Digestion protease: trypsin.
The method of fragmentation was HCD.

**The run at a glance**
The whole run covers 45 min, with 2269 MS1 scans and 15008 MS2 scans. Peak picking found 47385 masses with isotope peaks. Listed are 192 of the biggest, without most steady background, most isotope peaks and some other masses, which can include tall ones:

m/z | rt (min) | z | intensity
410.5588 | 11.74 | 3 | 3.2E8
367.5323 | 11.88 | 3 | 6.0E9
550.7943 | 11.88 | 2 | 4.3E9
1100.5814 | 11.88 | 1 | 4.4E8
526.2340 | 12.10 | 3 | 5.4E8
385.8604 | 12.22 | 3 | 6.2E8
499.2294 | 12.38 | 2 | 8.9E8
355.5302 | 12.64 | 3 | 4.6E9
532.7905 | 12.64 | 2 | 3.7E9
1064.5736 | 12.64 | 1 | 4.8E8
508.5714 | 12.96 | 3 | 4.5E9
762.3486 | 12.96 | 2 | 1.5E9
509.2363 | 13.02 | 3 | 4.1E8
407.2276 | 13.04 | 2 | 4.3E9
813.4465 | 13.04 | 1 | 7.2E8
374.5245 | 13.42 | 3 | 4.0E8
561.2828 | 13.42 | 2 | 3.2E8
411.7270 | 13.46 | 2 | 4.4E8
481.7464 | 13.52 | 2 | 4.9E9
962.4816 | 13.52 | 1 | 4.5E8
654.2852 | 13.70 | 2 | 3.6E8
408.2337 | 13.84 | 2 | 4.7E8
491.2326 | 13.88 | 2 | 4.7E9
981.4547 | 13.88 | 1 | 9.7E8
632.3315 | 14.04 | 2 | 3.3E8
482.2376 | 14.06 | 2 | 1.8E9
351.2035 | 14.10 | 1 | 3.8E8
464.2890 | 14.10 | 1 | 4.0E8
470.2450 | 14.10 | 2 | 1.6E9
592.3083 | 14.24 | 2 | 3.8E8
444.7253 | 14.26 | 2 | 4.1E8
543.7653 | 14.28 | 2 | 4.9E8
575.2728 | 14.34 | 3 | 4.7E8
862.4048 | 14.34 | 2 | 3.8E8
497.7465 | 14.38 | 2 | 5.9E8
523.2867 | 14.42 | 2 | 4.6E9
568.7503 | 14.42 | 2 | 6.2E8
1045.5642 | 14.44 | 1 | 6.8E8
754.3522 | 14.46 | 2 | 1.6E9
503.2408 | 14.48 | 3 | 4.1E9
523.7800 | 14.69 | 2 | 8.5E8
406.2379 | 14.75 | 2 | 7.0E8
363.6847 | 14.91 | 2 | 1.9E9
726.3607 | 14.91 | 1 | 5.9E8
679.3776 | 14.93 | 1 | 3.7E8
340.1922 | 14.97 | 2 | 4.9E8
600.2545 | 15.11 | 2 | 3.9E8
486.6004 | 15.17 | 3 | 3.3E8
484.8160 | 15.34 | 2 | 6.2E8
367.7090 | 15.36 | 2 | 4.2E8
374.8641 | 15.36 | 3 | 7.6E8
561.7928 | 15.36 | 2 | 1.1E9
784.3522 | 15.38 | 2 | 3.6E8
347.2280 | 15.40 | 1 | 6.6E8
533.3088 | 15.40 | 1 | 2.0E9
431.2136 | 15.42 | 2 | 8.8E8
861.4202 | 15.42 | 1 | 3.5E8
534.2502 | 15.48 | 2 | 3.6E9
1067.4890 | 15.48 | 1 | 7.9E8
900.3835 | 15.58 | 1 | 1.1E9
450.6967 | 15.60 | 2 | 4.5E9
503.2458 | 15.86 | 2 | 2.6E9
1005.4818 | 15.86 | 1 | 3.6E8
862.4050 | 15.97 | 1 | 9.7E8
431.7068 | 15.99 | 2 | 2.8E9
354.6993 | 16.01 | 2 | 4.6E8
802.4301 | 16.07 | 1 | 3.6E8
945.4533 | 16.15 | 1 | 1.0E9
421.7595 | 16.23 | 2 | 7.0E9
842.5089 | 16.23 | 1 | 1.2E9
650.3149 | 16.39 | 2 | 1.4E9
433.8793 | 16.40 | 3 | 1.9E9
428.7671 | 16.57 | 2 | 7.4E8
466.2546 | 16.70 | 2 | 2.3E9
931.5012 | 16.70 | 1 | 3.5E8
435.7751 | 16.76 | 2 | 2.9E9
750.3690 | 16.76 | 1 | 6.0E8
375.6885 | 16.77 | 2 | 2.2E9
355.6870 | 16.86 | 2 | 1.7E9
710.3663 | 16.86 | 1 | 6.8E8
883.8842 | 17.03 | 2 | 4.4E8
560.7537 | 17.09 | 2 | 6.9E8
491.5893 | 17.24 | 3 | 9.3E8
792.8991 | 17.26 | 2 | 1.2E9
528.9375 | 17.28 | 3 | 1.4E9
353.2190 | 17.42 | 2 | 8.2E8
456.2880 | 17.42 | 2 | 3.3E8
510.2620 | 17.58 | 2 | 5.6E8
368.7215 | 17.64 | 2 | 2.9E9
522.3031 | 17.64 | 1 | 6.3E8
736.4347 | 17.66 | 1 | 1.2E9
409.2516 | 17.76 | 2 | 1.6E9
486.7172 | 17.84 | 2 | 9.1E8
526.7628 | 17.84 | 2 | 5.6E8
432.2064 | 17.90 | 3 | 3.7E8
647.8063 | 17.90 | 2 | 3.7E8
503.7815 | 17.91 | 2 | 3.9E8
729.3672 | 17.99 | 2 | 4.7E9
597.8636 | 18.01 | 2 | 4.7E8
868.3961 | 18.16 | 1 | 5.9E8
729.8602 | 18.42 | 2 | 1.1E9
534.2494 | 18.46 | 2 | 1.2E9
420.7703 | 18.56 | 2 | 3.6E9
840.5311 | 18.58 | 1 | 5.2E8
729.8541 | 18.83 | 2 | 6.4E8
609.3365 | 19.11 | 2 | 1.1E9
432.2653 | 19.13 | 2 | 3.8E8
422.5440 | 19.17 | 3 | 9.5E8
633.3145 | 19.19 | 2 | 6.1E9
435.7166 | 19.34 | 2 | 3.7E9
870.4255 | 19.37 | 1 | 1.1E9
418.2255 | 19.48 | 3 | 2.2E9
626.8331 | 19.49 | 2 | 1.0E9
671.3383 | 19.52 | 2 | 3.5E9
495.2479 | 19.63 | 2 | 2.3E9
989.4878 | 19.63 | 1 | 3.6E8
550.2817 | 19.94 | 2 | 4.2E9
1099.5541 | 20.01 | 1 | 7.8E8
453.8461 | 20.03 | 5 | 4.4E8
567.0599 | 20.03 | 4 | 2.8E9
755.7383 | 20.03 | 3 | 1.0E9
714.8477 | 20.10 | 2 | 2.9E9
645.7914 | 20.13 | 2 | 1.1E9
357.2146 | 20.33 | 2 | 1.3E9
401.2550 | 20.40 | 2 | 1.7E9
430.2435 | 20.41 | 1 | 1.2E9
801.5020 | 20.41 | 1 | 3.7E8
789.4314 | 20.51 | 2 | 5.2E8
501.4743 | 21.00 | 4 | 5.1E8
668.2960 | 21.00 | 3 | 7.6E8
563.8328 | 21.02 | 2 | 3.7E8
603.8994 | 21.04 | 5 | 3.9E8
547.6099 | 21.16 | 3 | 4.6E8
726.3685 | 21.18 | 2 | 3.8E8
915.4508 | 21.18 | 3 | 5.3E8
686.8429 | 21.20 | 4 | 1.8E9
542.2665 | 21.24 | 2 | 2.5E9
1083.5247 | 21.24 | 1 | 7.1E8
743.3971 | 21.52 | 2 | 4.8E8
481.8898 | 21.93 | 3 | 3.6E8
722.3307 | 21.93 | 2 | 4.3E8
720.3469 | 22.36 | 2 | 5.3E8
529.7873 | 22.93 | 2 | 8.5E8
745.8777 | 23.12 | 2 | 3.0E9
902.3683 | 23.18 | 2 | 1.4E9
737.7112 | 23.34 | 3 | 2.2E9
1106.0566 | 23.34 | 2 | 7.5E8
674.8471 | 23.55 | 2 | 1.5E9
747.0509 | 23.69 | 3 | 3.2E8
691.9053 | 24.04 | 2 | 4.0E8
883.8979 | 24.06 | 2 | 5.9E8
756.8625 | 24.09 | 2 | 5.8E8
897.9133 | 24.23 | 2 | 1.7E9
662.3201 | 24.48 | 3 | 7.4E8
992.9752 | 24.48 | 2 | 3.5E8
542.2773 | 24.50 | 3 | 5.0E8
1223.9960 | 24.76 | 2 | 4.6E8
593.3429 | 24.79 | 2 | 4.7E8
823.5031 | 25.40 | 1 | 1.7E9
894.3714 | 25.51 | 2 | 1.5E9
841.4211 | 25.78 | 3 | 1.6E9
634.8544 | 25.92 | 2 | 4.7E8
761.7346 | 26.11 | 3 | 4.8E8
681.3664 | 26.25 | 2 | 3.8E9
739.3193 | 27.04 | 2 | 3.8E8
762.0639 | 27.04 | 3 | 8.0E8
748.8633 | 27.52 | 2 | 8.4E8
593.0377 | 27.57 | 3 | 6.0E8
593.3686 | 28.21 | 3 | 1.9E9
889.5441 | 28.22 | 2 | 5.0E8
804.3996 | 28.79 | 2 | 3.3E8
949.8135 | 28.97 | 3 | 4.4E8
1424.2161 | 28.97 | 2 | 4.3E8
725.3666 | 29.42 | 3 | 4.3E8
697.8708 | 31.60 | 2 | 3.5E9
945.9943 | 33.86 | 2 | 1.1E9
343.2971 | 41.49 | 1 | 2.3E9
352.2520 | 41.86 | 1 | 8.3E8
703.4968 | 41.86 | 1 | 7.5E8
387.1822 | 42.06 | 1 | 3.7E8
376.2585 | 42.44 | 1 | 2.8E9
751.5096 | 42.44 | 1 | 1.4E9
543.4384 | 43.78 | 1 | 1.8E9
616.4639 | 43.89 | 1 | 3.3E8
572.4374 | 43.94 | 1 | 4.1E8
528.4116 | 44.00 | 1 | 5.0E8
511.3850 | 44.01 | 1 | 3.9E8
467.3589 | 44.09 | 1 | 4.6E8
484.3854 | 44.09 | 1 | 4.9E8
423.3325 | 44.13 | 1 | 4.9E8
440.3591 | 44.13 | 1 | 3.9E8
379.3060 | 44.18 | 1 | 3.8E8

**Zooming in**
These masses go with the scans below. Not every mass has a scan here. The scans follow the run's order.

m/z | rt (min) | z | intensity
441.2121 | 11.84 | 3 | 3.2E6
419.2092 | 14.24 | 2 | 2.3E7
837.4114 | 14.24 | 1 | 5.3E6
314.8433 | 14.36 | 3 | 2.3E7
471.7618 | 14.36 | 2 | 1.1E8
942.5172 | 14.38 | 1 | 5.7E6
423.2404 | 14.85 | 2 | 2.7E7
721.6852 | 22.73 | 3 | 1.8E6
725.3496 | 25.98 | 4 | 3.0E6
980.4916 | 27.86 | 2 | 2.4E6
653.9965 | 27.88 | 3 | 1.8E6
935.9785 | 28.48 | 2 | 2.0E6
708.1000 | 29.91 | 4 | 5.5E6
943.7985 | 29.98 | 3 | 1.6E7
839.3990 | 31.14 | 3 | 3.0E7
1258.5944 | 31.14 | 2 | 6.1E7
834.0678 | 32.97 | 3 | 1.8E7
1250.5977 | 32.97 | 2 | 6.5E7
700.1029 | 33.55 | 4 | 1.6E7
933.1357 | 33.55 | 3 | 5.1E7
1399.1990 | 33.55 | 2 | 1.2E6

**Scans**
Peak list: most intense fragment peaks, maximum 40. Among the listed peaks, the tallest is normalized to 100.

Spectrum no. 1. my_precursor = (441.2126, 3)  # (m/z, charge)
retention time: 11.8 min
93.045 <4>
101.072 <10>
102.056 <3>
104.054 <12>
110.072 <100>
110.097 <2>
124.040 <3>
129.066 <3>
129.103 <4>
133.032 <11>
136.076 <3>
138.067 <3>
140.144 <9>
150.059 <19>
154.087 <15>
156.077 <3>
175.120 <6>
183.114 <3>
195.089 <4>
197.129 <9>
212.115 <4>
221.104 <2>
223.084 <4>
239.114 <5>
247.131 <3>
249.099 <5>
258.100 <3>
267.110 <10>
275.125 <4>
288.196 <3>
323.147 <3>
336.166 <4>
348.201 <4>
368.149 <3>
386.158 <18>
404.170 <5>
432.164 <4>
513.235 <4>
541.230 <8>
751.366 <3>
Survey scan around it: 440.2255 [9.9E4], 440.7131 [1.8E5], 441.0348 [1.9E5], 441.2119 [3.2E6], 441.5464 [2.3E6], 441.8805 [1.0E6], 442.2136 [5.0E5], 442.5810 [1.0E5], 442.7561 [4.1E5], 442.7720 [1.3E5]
Leading candidate: HEHHPLHGQVM
Estimated confidence: near certain, 99%
Matched peaks:
  101.072 Q immonium
  102.056 E immonium
  104.054 M immonium
  110.072 H immonium
  150.059 y1
  195.089 int(HG)
  239.114 a2
  247.131 int(HH-CO)
  249.099 b2-H2O
  267.110 b2
  275.125 int(HH)
  323.147 int(HGQ)
  348.201 int(HPL)
  386.158 b3-H2O
  404.170 b3
  513.235 a4
  541.230 b4
  751.366 b6

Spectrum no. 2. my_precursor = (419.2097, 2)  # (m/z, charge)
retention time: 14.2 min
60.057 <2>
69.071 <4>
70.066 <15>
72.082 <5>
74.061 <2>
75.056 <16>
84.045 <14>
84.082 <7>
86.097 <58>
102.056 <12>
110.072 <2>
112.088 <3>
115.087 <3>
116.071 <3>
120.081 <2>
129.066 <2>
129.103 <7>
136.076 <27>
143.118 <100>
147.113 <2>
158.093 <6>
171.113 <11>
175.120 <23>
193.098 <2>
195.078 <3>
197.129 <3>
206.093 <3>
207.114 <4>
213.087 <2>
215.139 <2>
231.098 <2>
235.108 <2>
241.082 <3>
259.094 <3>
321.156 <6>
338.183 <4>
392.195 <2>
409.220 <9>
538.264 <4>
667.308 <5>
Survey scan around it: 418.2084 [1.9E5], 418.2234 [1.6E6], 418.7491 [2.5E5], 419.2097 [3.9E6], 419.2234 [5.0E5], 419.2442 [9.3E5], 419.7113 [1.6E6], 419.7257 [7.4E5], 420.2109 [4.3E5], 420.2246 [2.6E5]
Leading candidate: GIEEAYR
Estimated confidence: near certain, 99%
Matched peaks:
  84.045 E-H2O immonium
  86.097 L/I immonium
  102.056 E immonium
  112.088 R-NH3 immonium
  136.076 Y immonium
  143.118 a2
  158.093 y1-NH3
  171.113 b2
  175.120 y1
  207.114 int(AY-CO)
  231.098 int(EE-CO)
  235.108 int(AY)
  241.082 int(EE-H2O)
  259.094 int(EE)
  321.156 y2-NH3
  338.183 y2
  392.195 y3-NH3
  409.220 y3
  538.264 y4
  667.308 y5

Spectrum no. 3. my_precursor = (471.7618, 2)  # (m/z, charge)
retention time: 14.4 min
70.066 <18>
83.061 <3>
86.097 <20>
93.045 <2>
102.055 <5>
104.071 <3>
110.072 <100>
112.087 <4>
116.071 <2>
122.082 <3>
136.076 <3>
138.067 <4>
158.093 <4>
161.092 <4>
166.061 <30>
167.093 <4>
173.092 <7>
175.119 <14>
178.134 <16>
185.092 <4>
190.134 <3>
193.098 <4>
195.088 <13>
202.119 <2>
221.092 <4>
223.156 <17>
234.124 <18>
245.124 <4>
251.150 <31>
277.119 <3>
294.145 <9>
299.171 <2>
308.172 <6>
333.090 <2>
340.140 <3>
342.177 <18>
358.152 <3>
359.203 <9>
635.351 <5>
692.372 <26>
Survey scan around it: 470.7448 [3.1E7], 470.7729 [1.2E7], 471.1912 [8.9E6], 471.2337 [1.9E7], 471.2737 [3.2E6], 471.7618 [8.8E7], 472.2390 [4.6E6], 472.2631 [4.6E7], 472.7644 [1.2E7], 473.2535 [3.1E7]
Leading candidate: LHGYLPSR
Estimated confidence: very likely, 95%
Matched peaks:
  70.066 P immonium
  86.097 L/I immonium
  110.072 H immonium
  112.087 R-NH3 immonium
  136.076 Y immonium
  158.093 y1-NH3
  167.093 int(HG-CO)
  175.119 y1
  185.092 int(PS)
  193.098 int(GY-CO)
  195.088 int(HG)
  221.092 int(GY)
  223.156 a2
  245.124 y2-NH3
  251.150 b2
  308.172 b3
  342.177 y3-NH3
  358.152 int(HGY)
  359.203 y3
  635.351 y5
  692.372 y6

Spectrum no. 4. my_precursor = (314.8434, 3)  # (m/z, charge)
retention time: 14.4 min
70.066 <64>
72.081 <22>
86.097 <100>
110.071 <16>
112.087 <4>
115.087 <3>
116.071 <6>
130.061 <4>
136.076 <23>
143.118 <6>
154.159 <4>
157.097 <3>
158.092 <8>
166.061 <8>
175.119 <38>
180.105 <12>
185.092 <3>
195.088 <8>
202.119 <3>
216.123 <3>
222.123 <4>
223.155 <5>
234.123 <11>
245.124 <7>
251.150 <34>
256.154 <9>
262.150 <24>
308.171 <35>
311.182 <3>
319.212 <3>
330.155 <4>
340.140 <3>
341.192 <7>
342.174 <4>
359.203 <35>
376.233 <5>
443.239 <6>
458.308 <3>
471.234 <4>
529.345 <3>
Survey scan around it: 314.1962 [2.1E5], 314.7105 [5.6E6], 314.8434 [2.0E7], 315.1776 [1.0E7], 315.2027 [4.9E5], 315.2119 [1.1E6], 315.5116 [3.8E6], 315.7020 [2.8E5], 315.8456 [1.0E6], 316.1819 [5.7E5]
Same neutral mass as scan 3, in a different charge state and at about the same time. Shared peaks include scan 3's b2, b3, y1 and y3.
Leading candidate: LHGYLPSR
Estimated confidence: near certain, 99%
Matched peaks:
  70.066 P immonium
  86.097 L/I immonium
  110.071 H immonium
  112.087 R-NH3 immonium
  136.076 Y immonium
  157.097 int(PS-CO)
  158.092 y1-NH3
  175.119 y1
  180.105 y3^2
  185.092 int(PS)
  195.088 int(HG)
  223.155 a2
  245.124 y2-NH3
  251.150 b2
  262.150 y2
  308.171 b3
  341.192 b6^2
  342.174 y3-NH3
  359.203 y3
  443.239 a4
  471.234 b4

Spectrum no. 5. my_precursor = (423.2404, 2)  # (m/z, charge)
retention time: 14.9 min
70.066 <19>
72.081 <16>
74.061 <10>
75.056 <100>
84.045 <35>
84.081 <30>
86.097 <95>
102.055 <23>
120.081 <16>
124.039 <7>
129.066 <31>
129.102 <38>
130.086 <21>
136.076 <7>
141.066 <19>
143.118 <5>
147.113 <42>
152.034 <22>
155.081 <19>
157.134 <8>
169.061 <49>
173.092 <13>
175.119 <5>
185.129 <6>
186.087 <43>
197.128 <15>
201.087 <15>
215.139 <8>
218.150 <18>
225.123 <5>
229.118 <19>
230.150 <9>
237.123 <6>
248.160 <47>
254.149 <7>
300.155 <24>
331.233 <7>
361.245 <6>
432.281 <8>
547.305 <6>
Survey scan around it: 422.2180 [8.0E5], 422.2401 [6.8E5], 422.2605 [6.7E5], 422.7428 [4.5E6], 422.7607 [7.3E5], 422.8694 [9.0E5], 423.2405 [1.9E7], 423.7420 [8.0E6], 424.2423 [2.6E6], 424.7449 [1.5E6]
Leading candidate: GQLDAITK
Estimated confidence: toss-up, 50%
Alternative assignments: GQLDALTK - toss-up, 50%
Mass alone cannot separate the I and L versions.
Matched peaks (top candidate):
  74.061 T immonium
  84.045 Q-NH3 immonium
  84.081 K-NH3 immonium
  86.097 L/I immonium
  129.102 y1-H2O
  130.086 y1-NH3
  147.113 y1
  169.061 b2-NH3
  186.087 b2
  230.150 y2-H2O
  248.160 y2
  300.155 int(LDA)
  361.245 y3
  432.281 y4
  547.305 y5

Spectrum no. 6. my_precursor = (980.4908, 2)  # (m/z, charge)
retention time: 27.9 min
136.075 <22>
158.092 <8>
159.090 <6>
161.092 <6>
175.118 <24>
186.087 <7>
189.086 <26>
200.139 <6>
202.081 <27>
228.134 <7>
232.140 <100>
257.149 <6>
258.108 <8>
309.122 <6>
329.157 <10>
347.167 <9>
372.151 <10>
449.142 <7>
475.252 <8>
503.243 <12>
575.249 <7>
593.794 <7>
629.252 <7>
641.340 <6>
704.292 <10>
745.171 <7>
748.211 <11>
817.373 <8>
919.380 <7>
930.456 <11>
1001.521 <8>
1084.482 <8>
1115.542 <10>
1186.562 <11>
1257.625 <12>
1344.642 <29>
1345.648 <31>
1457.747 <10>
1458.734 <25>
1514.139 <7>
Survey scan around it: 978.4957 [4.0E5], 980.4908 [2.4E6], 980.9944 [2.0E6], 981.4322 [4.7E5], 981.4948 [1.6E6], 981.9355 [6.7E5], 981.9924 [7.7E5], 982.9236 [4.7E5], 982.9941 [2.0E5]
Leading candidate: STSNILSAANALIENNN[Deamidated]GR
Estimated confidence: near certain, 99%
Matched peaks:
  158.092 y1-NH3
  161.092 a2
  175.118 y1
  186.087 int(AN)
  189.086 b2
  200.139 int(NI-CO)
  202.081 int(SN)
  228.134 int(NI)
  232.140 y2
  258.108 b3-H2O
  329.157 y3-H2O
  347.167 y3
  372.151 b4-H2O
  475.252 a5
  503.243 b5
  575.249 y5
  593.794 y11^2
  704.292 y6
  817.373 y7
  930.456 y8
  1115.542 y10
  1186.562 y11
  1257.625 y12
  1344.642 y13
  1345.648 y13 M+1
  1457.747 y14

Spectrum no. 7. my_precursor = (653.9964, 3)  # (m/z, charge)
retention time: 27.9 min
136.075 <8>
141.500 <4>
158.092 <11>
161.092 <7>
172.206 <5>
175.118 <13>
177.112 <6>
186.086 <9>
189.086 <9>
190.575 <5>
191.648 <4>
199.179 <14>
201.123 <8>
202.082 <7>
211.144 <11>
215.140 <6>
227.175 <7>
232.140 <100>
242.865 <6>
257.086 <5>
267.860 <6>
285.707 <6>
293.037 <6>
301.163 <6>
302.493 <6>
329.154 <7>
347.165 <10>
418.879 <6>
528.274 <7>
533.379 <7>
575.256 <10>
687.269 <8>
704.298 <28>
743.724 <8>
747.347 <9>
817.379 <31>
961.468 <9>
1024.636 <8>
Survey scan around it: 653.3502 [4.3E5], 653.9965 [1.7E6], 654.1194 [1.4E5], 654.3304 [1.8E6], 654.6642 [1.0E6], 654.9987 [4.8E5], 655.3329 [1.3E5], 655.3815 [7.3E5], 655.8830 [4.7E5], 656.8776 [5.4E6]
Same neutral mass as scan 6, at another charge and at about the same time. Recurring here: scan 6's b2, y1, y2, y3, y5, y6 and y7.
Leading candidate: STSNILSAANALIENNN[Deamidated]GR
Estimated confidence: very likely, 90%
Matched peaks:
  158.092 y1-NH3
  161.092 a2
  175.118 y1
  186.086 int(AN)
  189.086 b2
  199.179 int(IL-CO)
  201.123 int(LS)
  202.082 int(SN)
  227.175 int(IL)
  232.140 y2
  329.154 y3-H2O
  347.165 y3
  575.256 y5
  687.269 y6-NH3
  704.298 y6
  817.379 y7

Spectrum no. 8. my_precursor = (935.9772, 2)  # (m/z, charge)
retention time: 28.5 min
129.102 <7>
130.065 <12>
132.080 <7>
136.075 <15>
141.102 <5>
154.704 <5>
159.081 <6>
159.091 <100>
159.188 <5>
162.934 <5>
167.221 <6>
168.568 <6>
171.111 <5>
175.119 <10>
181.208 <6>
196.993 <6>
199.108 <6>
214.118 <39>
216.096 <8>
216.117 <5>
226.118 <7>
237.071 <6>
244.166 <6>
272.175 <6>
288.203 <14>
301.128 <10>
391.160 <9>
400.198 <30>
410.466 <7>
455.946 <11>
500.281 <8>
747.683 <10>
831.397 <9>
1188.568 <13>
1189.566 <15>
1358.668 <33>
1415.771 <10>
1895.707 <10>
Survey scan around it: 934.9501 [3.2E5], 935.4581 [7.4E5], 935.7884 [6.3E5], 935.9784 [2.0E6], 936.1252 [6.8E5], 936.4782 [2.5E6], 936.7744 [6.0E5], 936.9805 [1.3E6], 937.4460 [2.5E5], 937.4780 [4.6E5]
Leading candidate: VNWLGLGPQENYPDRL
Estimated confidence: very likely, 90%
Matched peaks:
  136.075 Y immonium
  159.091 W immonium
  171.111 int(LG)
  214.118 b2
  226.118 int(PQ)
  288.203 y2
  301.128 int(NW)
  400.198 b3
  500.281 y4
  1188.568 y10
  1189.566 y10 M+1
  1358.668 y12

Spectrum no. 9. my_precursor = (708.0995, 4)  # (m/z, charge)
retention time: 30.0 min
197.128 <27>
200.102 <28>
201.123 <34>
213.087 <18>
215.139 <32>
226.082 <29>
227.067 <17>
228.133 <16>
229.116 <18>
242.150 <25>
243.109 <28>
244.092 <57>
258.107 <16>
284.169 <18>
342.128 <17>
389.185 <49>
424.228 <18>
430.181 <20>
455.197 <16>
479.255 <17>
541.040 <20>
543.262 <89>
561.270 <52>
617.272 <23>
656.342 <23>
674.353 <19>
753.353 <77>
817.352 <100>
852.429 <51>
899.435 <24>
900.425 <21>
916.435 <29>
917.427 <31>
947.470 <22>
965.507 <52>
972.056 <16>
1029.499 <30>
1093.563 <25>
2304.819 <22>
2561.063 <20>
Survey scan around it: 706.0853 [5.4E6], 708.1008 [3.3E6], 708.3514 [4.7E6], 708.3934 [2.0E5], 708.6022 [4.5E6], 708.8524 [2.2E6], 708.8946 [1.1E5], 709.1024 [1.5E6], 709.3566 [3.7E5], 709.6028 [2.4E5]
Leading candidate: LGAM[Oxidation]ATINQVIDQETAQLVAEEM[Oxidation]GHK
Estimated confidence: very likely, 90%
Matched peaks:
  242.150 b3
  284.169 y2
  389.185 b4
  424.228 y4-CH4SO
  543.262 b6-H2O
  561.270 b6
  617.272 y5
  656.342 b7-H2O
  674.353 b7
  753.353 y7-CH4SO
  817.352 y7
  899.435 b9-NH3
  965.507 y9-CH4SO
  1029.499 y9
  1093.563 y10-CH4SO

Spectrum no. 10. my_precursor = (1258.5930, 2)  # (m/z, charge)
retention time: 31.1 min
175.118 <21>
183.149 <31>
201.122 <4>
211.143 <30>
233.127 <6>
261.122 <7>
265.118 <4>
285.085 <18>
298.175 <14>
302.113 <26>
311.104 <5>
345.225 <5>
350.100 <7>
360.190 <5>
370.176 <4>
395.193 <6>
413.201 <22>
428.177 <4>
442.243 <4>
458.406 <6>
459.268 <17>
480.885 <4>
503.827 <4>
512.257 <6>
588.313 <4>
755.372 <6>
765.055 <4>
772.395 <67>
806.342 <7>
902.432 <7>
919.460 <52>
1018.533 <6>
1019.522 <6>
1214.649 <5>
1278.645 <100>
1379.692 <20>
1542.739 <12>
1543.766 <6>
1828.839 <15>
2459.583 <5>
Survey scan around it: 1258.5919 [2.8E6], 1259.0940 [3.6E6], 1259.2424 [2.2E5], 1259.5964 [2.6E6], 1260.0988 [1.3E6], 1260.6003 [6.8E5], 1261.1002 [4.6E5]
Leading candidate: WDLPLSDM[Oxidation]YTPYVFPSENGLR
Estimated confidence: near certain, 99%
Matched peaks:
  175.118 y1
  183.149 int(LP-CO)
  201.122 int(LS)
  211.143 int(LP)
  233.127 int(PY-CO)
  261.122 int(PY)
  265.118 int(YT)
  298.175 int(PLS)
  302.113 b2
  311.104 int(M[Oxidation]Y)
  345.225 y3
  350.100 int(SDM[Oxidation])
  360.190 int(PYV)
  413.201 int(PLSD)
  428.177 int(PSEN)
  442.243 y4-NH3
  459.268 y4
  512.257 b4
  588.313 y5
  755.372 y7-NH3
  772.395 y7
  902.432 y8-NH3
  919.460 y8
  1018.533 y9
  1278.645 y11
  1379.692 y12
  1542.739 y13

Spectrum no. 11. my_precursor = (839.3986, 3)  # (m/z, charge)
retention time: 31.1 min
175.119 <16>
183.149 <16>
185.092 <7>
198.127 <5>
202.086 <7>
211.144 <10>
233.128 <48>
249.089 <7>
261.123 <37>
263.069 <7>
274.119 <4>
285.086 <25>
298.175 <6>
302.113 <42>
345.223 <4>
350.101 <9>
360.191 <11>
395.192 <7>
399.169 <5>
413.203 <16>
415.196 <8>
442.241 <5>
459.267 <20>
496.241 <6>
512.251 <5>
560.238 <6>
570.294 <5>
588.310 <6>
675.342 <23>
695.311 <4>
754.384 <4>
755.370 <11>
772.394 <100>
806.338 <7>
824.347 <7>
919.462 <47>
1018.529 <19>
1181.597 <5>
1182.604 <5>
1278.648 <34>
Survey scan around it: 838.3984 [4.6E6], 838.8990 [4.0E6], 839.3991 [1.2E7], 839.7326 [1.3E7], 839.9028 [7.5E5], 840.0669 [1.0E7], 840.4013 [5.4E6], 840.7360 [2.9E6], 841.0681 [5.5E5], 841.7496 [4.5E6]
The same neutral mass as scan 10, at another charge and at about the same time. The peaks in common include scan 10's y1, y3, y4, y5, y7, y8, y9 and y11.
Leading candidate: WDLPLSDM[Oxidation]YTPYVFPSENGLR
Estimated confidence: near certain, 99%
Matched peaks:
  175.119 y1
  183.149 int(LP-CO)
  185.092 int(PS)
  211.144 int(LP)
  233.128 int(PY-CO)
  261.123 int(PY)
  263.069 int(DM[Oxidation])
  274.119 a2
  298.175 int(PLS)
  302.113 b2
  345.223 y3
  350.101 int(SDM[Oxidation])
  360.191 int(PYV)
  413.203 int(PLSD)
  415.196 b3
  442.241 y4-NH3
  459.267 y4
  512.251 b4
  560.238 int(PLSDM[Oxidation])
  570.294 y5-H2O
  588.310 y5
  675.342 y6
  754.384 y7-H2O
  755.370 y7-NH3
  772.394 y7
  919.462 y8
  1018.529 y9
  1181.597 y10
  1182.604 y10 M+1
  1278.648 y11

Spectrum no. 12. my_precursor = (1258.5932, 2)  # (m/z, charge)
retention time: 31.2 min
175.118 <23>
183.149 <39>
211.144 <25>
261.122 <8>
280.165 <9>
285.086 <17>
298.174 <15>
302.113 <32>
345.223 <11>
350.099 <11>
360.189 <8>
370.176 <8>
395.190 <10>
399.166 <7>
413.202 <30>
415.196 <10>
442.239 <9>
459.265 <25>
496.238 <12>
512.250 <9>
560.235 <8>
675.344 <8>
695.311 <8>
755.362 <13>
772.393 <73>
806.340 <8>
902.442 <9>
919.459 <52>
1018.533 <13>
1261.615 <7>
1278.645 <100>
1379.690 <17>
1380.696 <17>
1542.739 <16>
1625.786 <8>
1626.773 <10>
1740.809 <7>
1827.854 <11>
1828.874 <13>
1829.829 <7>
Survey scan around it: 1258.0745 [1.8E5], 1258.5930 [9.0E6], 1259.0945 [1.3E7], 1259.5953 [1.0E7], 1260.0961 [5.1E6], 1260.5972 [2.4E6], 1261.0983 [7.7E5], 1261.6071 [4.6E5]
The same precursor as scan 10 and at about the same time. The peaks in common include scan 10's y1, y3, y4, y7, y8, y9, y11 and y12.
Leading candidate: WDLPLSDM[Oxidation]YTPYVFPSENGLR
Estimated confidence: near certain, 99%
Matched peaks:
  175.118 y1
  183.149 int(LP-CO)
  211.144 int(LP)
  261.122 int(PY)
  280.165 int(PLS-H2O)
  298.174 int(PLS)
  302.113 b2
  345.223 y3
  350.099 int(SDM[Oxidation])
  360.189 int(PYV)
  413.202 int(PLSD)
  415.196 b3
  442.239 y4-NH3
  459.265 y4
  512.250 b4
  560.235 int(PLSDM[Oxidation])
  675.344 y6
  755.362 y7-NH3
  772.393 y7
  902.442 y8-NH3
  919.459 y8
  1018.533 y9
  1261.615 y11-NH3
  1278.645 y11
  1379.690 y12
  1380.696 y12 M+1
  1625.786 y14-CH4SO
  1740.809 y15-CH4SO
  1827.854 y16-CH4SO

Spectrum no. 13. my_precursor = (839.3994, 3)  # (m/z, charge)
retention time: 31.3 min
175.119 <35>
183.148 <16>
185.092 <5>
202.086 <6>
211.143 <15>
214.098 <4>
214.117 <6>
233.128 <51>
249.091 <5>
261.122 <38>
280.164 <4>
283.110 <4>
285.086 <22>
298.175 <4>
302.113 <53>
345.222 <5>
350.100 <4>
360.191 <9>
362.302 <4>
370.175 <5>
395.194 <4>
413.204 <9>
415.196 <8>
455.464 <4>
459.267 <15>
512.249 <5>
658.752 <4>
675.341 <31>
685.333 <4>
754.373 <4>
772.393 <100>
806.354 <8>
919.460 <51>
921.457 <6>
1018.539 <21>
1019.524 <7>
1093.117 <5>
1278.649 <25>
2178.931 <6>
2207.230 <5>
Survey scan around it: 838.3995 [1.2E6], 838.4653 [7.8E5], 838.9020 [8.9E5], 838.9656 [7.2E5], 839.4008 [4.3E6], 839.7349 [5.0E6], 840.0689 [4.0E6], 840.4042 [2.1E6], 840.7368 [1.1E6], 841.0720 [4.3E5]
Same precursor as scan 11 and at about the same time. Recurring here: that scan's y1, y3, y4, y6, y7, y8, y9 and y11.
Leading candidate: WDLPLSDM[Oxidation]YTPYVFPSENGLR
Estimated confidence: near certain, 99%
Matched peaks:
  175.119 y1
  183.148 int(LP-CO)
  185.092 int(PS)
  211.143 int(LP)
  233.128 int(PY-CO)
  261.122 int(PY)
  280.164 int(PLS-H2O)
  298.175 int(PLS)
  302.113 b2
  345.222 y3
  350.100 int(SDM[Oxidation])
  360.191 int(PYV)
  413.204 int(PLSD)
  415.196 b3
  459.267 y4
  512.249 b4
  675.341 y6
  772.393 y7
  919.460 y8
  1018.539 y9
  1278.649 y11

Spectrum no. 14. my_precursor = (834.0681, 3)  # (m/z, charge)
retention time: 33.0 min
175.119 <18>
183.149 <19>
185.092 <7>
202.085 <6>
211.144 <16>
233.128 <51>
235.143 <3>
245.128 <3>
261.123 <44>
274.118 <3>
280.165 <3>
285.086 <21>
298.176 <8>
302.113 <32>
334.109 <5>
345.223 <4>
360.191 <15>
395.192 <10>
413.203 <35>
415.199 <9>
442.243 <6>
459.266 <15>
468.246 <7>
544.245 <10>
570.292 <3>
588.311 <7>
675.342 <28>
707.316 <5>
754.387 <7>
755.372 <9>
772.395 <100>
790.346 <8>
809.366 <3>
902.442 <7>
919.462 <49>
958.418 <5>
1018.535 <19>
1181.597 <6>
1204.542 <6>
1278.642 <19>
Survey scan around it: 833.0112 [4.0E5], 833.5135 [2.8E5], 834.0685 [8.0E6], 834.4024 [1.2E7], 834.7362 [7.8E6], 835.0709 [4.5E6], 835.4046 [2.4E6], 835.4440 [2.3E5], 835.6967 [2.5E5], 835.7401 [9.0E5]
Against scan 10, the neutral mass is about 15.99 Da lighter. The peaks in common include that scan's y1, y3, y4, y5, y7, y8, y9 and y11.
Leading candidate: WDLPLSDMYTPYVFPSENGLR
Estimated confidence: near certain, 99%
Matched peaks:
  175.119 y1
  183.149 int(LP-CO)
  185.092 int(PS)
  211.144 int(LP)
  233.128 int(PY-CO)
  245.128 int(FP)
  261.123 int(PY)
  274.118 a2
  280.165 int(PLS-H2O)
  298.176 int(PLS)
  302.113 b2
  334.109 int(SDM)
  345.223 y3
  360.191 int(PYV)
  413.203 int(PLSD)
  415.199 b3
  442.243 y4-NH3
  459.266 y4
  544.245 int(PLSDM)
  570.292 y5-H2O
  588.311 y5
  675.342 y6
  754.387 y7-H2O
  755.372 y7-NH3
  772.395 y7
  902.442 y8-NH3
  919.462 y8
  1018.535 y9
  1181.597 y10
  1204.542 b10-H2O
  1278.642 y11

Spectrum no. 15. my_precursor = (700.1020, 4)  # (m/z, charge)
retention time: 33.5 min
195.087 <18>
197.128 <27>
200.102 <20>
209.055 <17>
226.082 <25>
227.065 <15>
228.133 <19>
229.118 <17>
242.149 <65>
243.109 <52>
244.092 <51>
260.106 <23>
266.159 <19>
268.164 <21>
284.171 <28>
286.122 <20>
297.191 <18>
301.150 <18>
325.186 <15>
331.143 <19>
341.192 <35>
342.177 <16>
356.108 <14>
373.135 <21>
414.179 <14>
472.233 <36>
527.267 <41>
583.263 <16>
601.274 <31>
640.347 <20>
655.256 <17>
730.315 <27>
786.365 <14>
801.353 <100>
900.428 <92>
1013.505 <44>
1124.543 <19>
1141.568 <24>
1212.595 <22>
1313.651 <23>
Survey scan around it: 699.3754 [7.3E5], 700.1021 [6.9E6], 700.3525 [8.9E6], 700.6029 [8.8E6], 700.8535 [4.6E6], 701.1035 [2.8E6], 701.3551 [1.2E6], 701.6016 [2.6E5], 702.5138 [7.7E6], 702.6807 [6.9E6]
Leading candidate: LGAMATINQVIDQETAQLVAEEMGHK
Estimated confidence: very likely, 90%
Matched peaks:
  195.087 int(GH)
  200.102 int(AQ)
  228.133 int(IN)
  229.118 int(ID)
  242.149 b3
  243.109 int(NQ)
  244.092 int(DQ)
  260.106 int(GAM)
  266.159 y2-H2O
  284.171 y2
  301.150 int(TAQ)
  331.143 int(GAMA)
  341.192 y3
  342.177 int(NQV)
  373.135 int(DQE)
  472.233 y4
  527.267 b6-H2O
  583.263 y5-H2O
  601.274 y5
  640.347 b7-H2O
  730.315 y6
  801.353 y7
  900.428 y8
  1013.505 y9
  1124.543 y10-NH3
  1141.568 y10
  1212.595 y11
  1313.651 y12

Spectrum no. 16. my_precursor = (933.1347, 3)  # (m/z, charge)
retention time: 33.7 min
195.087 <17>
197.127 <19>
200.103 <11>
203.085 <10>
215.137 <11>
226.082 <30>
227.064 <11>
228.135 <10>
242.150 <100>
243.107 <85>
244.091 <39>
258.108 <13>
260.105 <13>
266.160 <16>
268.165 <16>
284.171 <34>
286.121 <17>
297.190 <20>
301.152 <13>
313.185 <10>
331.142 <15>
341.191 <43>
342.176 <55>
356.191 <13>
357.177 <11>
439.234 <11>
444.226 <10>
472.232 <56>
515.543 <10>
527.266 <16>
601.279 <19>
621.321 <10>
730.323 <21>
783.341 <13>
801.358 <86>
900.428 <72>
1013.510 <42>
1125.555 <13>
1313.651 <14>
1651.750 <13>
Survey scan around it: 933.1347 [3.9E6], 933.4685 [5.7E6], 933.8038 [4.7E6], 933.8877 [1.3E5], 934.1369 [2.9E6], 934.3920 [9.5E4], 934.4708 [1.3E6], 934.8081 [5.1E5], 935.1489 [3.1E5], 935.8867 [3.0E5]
The same neutral mass as scan 15, in a different charge state and at about the same time. Shared peaks include that scan's y3, y4, y5, y6, y7, y8, y9 and y12.
Leading candidate: LGAMATINQVIDQETAQLVAEEMGHK
Estimated confidence: very likely, 90%
Matched peaks:
  195.087 int(GH)
  197.127 int(TI-H2O)
  200.103 int(AQ)
  203.085 int(AM)
  215.137 int(TI)
  228.135 int(IN)
  242.150 b3
  243.107 int(NQ)
  244.091 int(DQ)
  258.108 int(QE)
  260.105 int(GAM)
  266.160 y2-H2O
  284.171 y2
  301.152 int(TAQ)
  313.185 int(AQL)
  331.142 int(GAMA)
  341.191 y3
  342.176 int(NQV)
  356.191 int(INQ)
  357.177 int(IDQ)
  444.226 b5
  472.232 y4
  527.266 b6-H2O
  601.279 y5
  730.323 y6
  783.341 y7-H2O
  801.358 y7
  900.428 y8
  1013.510 y9
  1313.651 y12

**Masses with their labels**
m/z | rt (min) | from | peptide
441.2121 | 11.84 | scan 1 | HEHHPLHGQVM
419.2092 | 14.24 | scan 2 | GIEEAYR
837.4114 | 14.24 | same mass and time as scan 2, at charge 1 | GIEEAYR
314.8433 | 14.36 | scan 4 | LHGYLPSR
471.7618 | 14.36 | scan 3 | LHGYLPSR
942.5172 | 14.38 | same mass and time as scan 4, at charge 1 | LHGYLPSR
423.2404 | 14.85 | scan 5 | GQLDAITK (I or L uncertain)
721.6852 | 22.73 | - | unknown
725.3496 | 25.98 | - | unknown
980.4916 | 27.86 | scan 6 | STSNILSAANALIENNN[Deamidated]GR
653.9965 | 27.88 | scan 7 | STSNILSAANALIENNN[Deamidated]GR
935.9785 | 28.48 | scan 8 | VNWLGLGPQENYPDRL
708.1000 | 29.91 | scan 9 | LGAM[Oxidation]ATINQVIDQETAQLVAEEM[Oxidation]GHK
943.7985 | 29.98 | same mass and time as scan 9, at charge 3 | LGAM[Oxidation]ATINQVIDQETAQLVAEEM[Oxidation]GHK
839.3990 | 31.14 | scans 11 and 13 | WDLPLSDM[Oxidation]YTPYVFPSENGLR
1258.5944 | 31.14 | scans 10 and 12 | WDLPLSDM[Oxidation]YTPYVFPSENGLR
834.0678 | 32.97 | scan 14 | WDLPLSDMYTPYVFPSENGLR
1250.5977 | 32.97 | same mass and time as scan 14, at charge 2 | WDLPLSDMYTPYVFPSENGLR
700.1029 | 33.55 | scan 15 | LGAMATINQVIDQETAQLVAEEMGHK
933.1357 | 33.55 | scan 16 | LGAMATINQVIDQETAQLVAEEMGHK
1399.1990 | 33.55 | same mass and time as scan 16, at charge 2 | LGAMATINQVIDQETAQLVAEEMGHK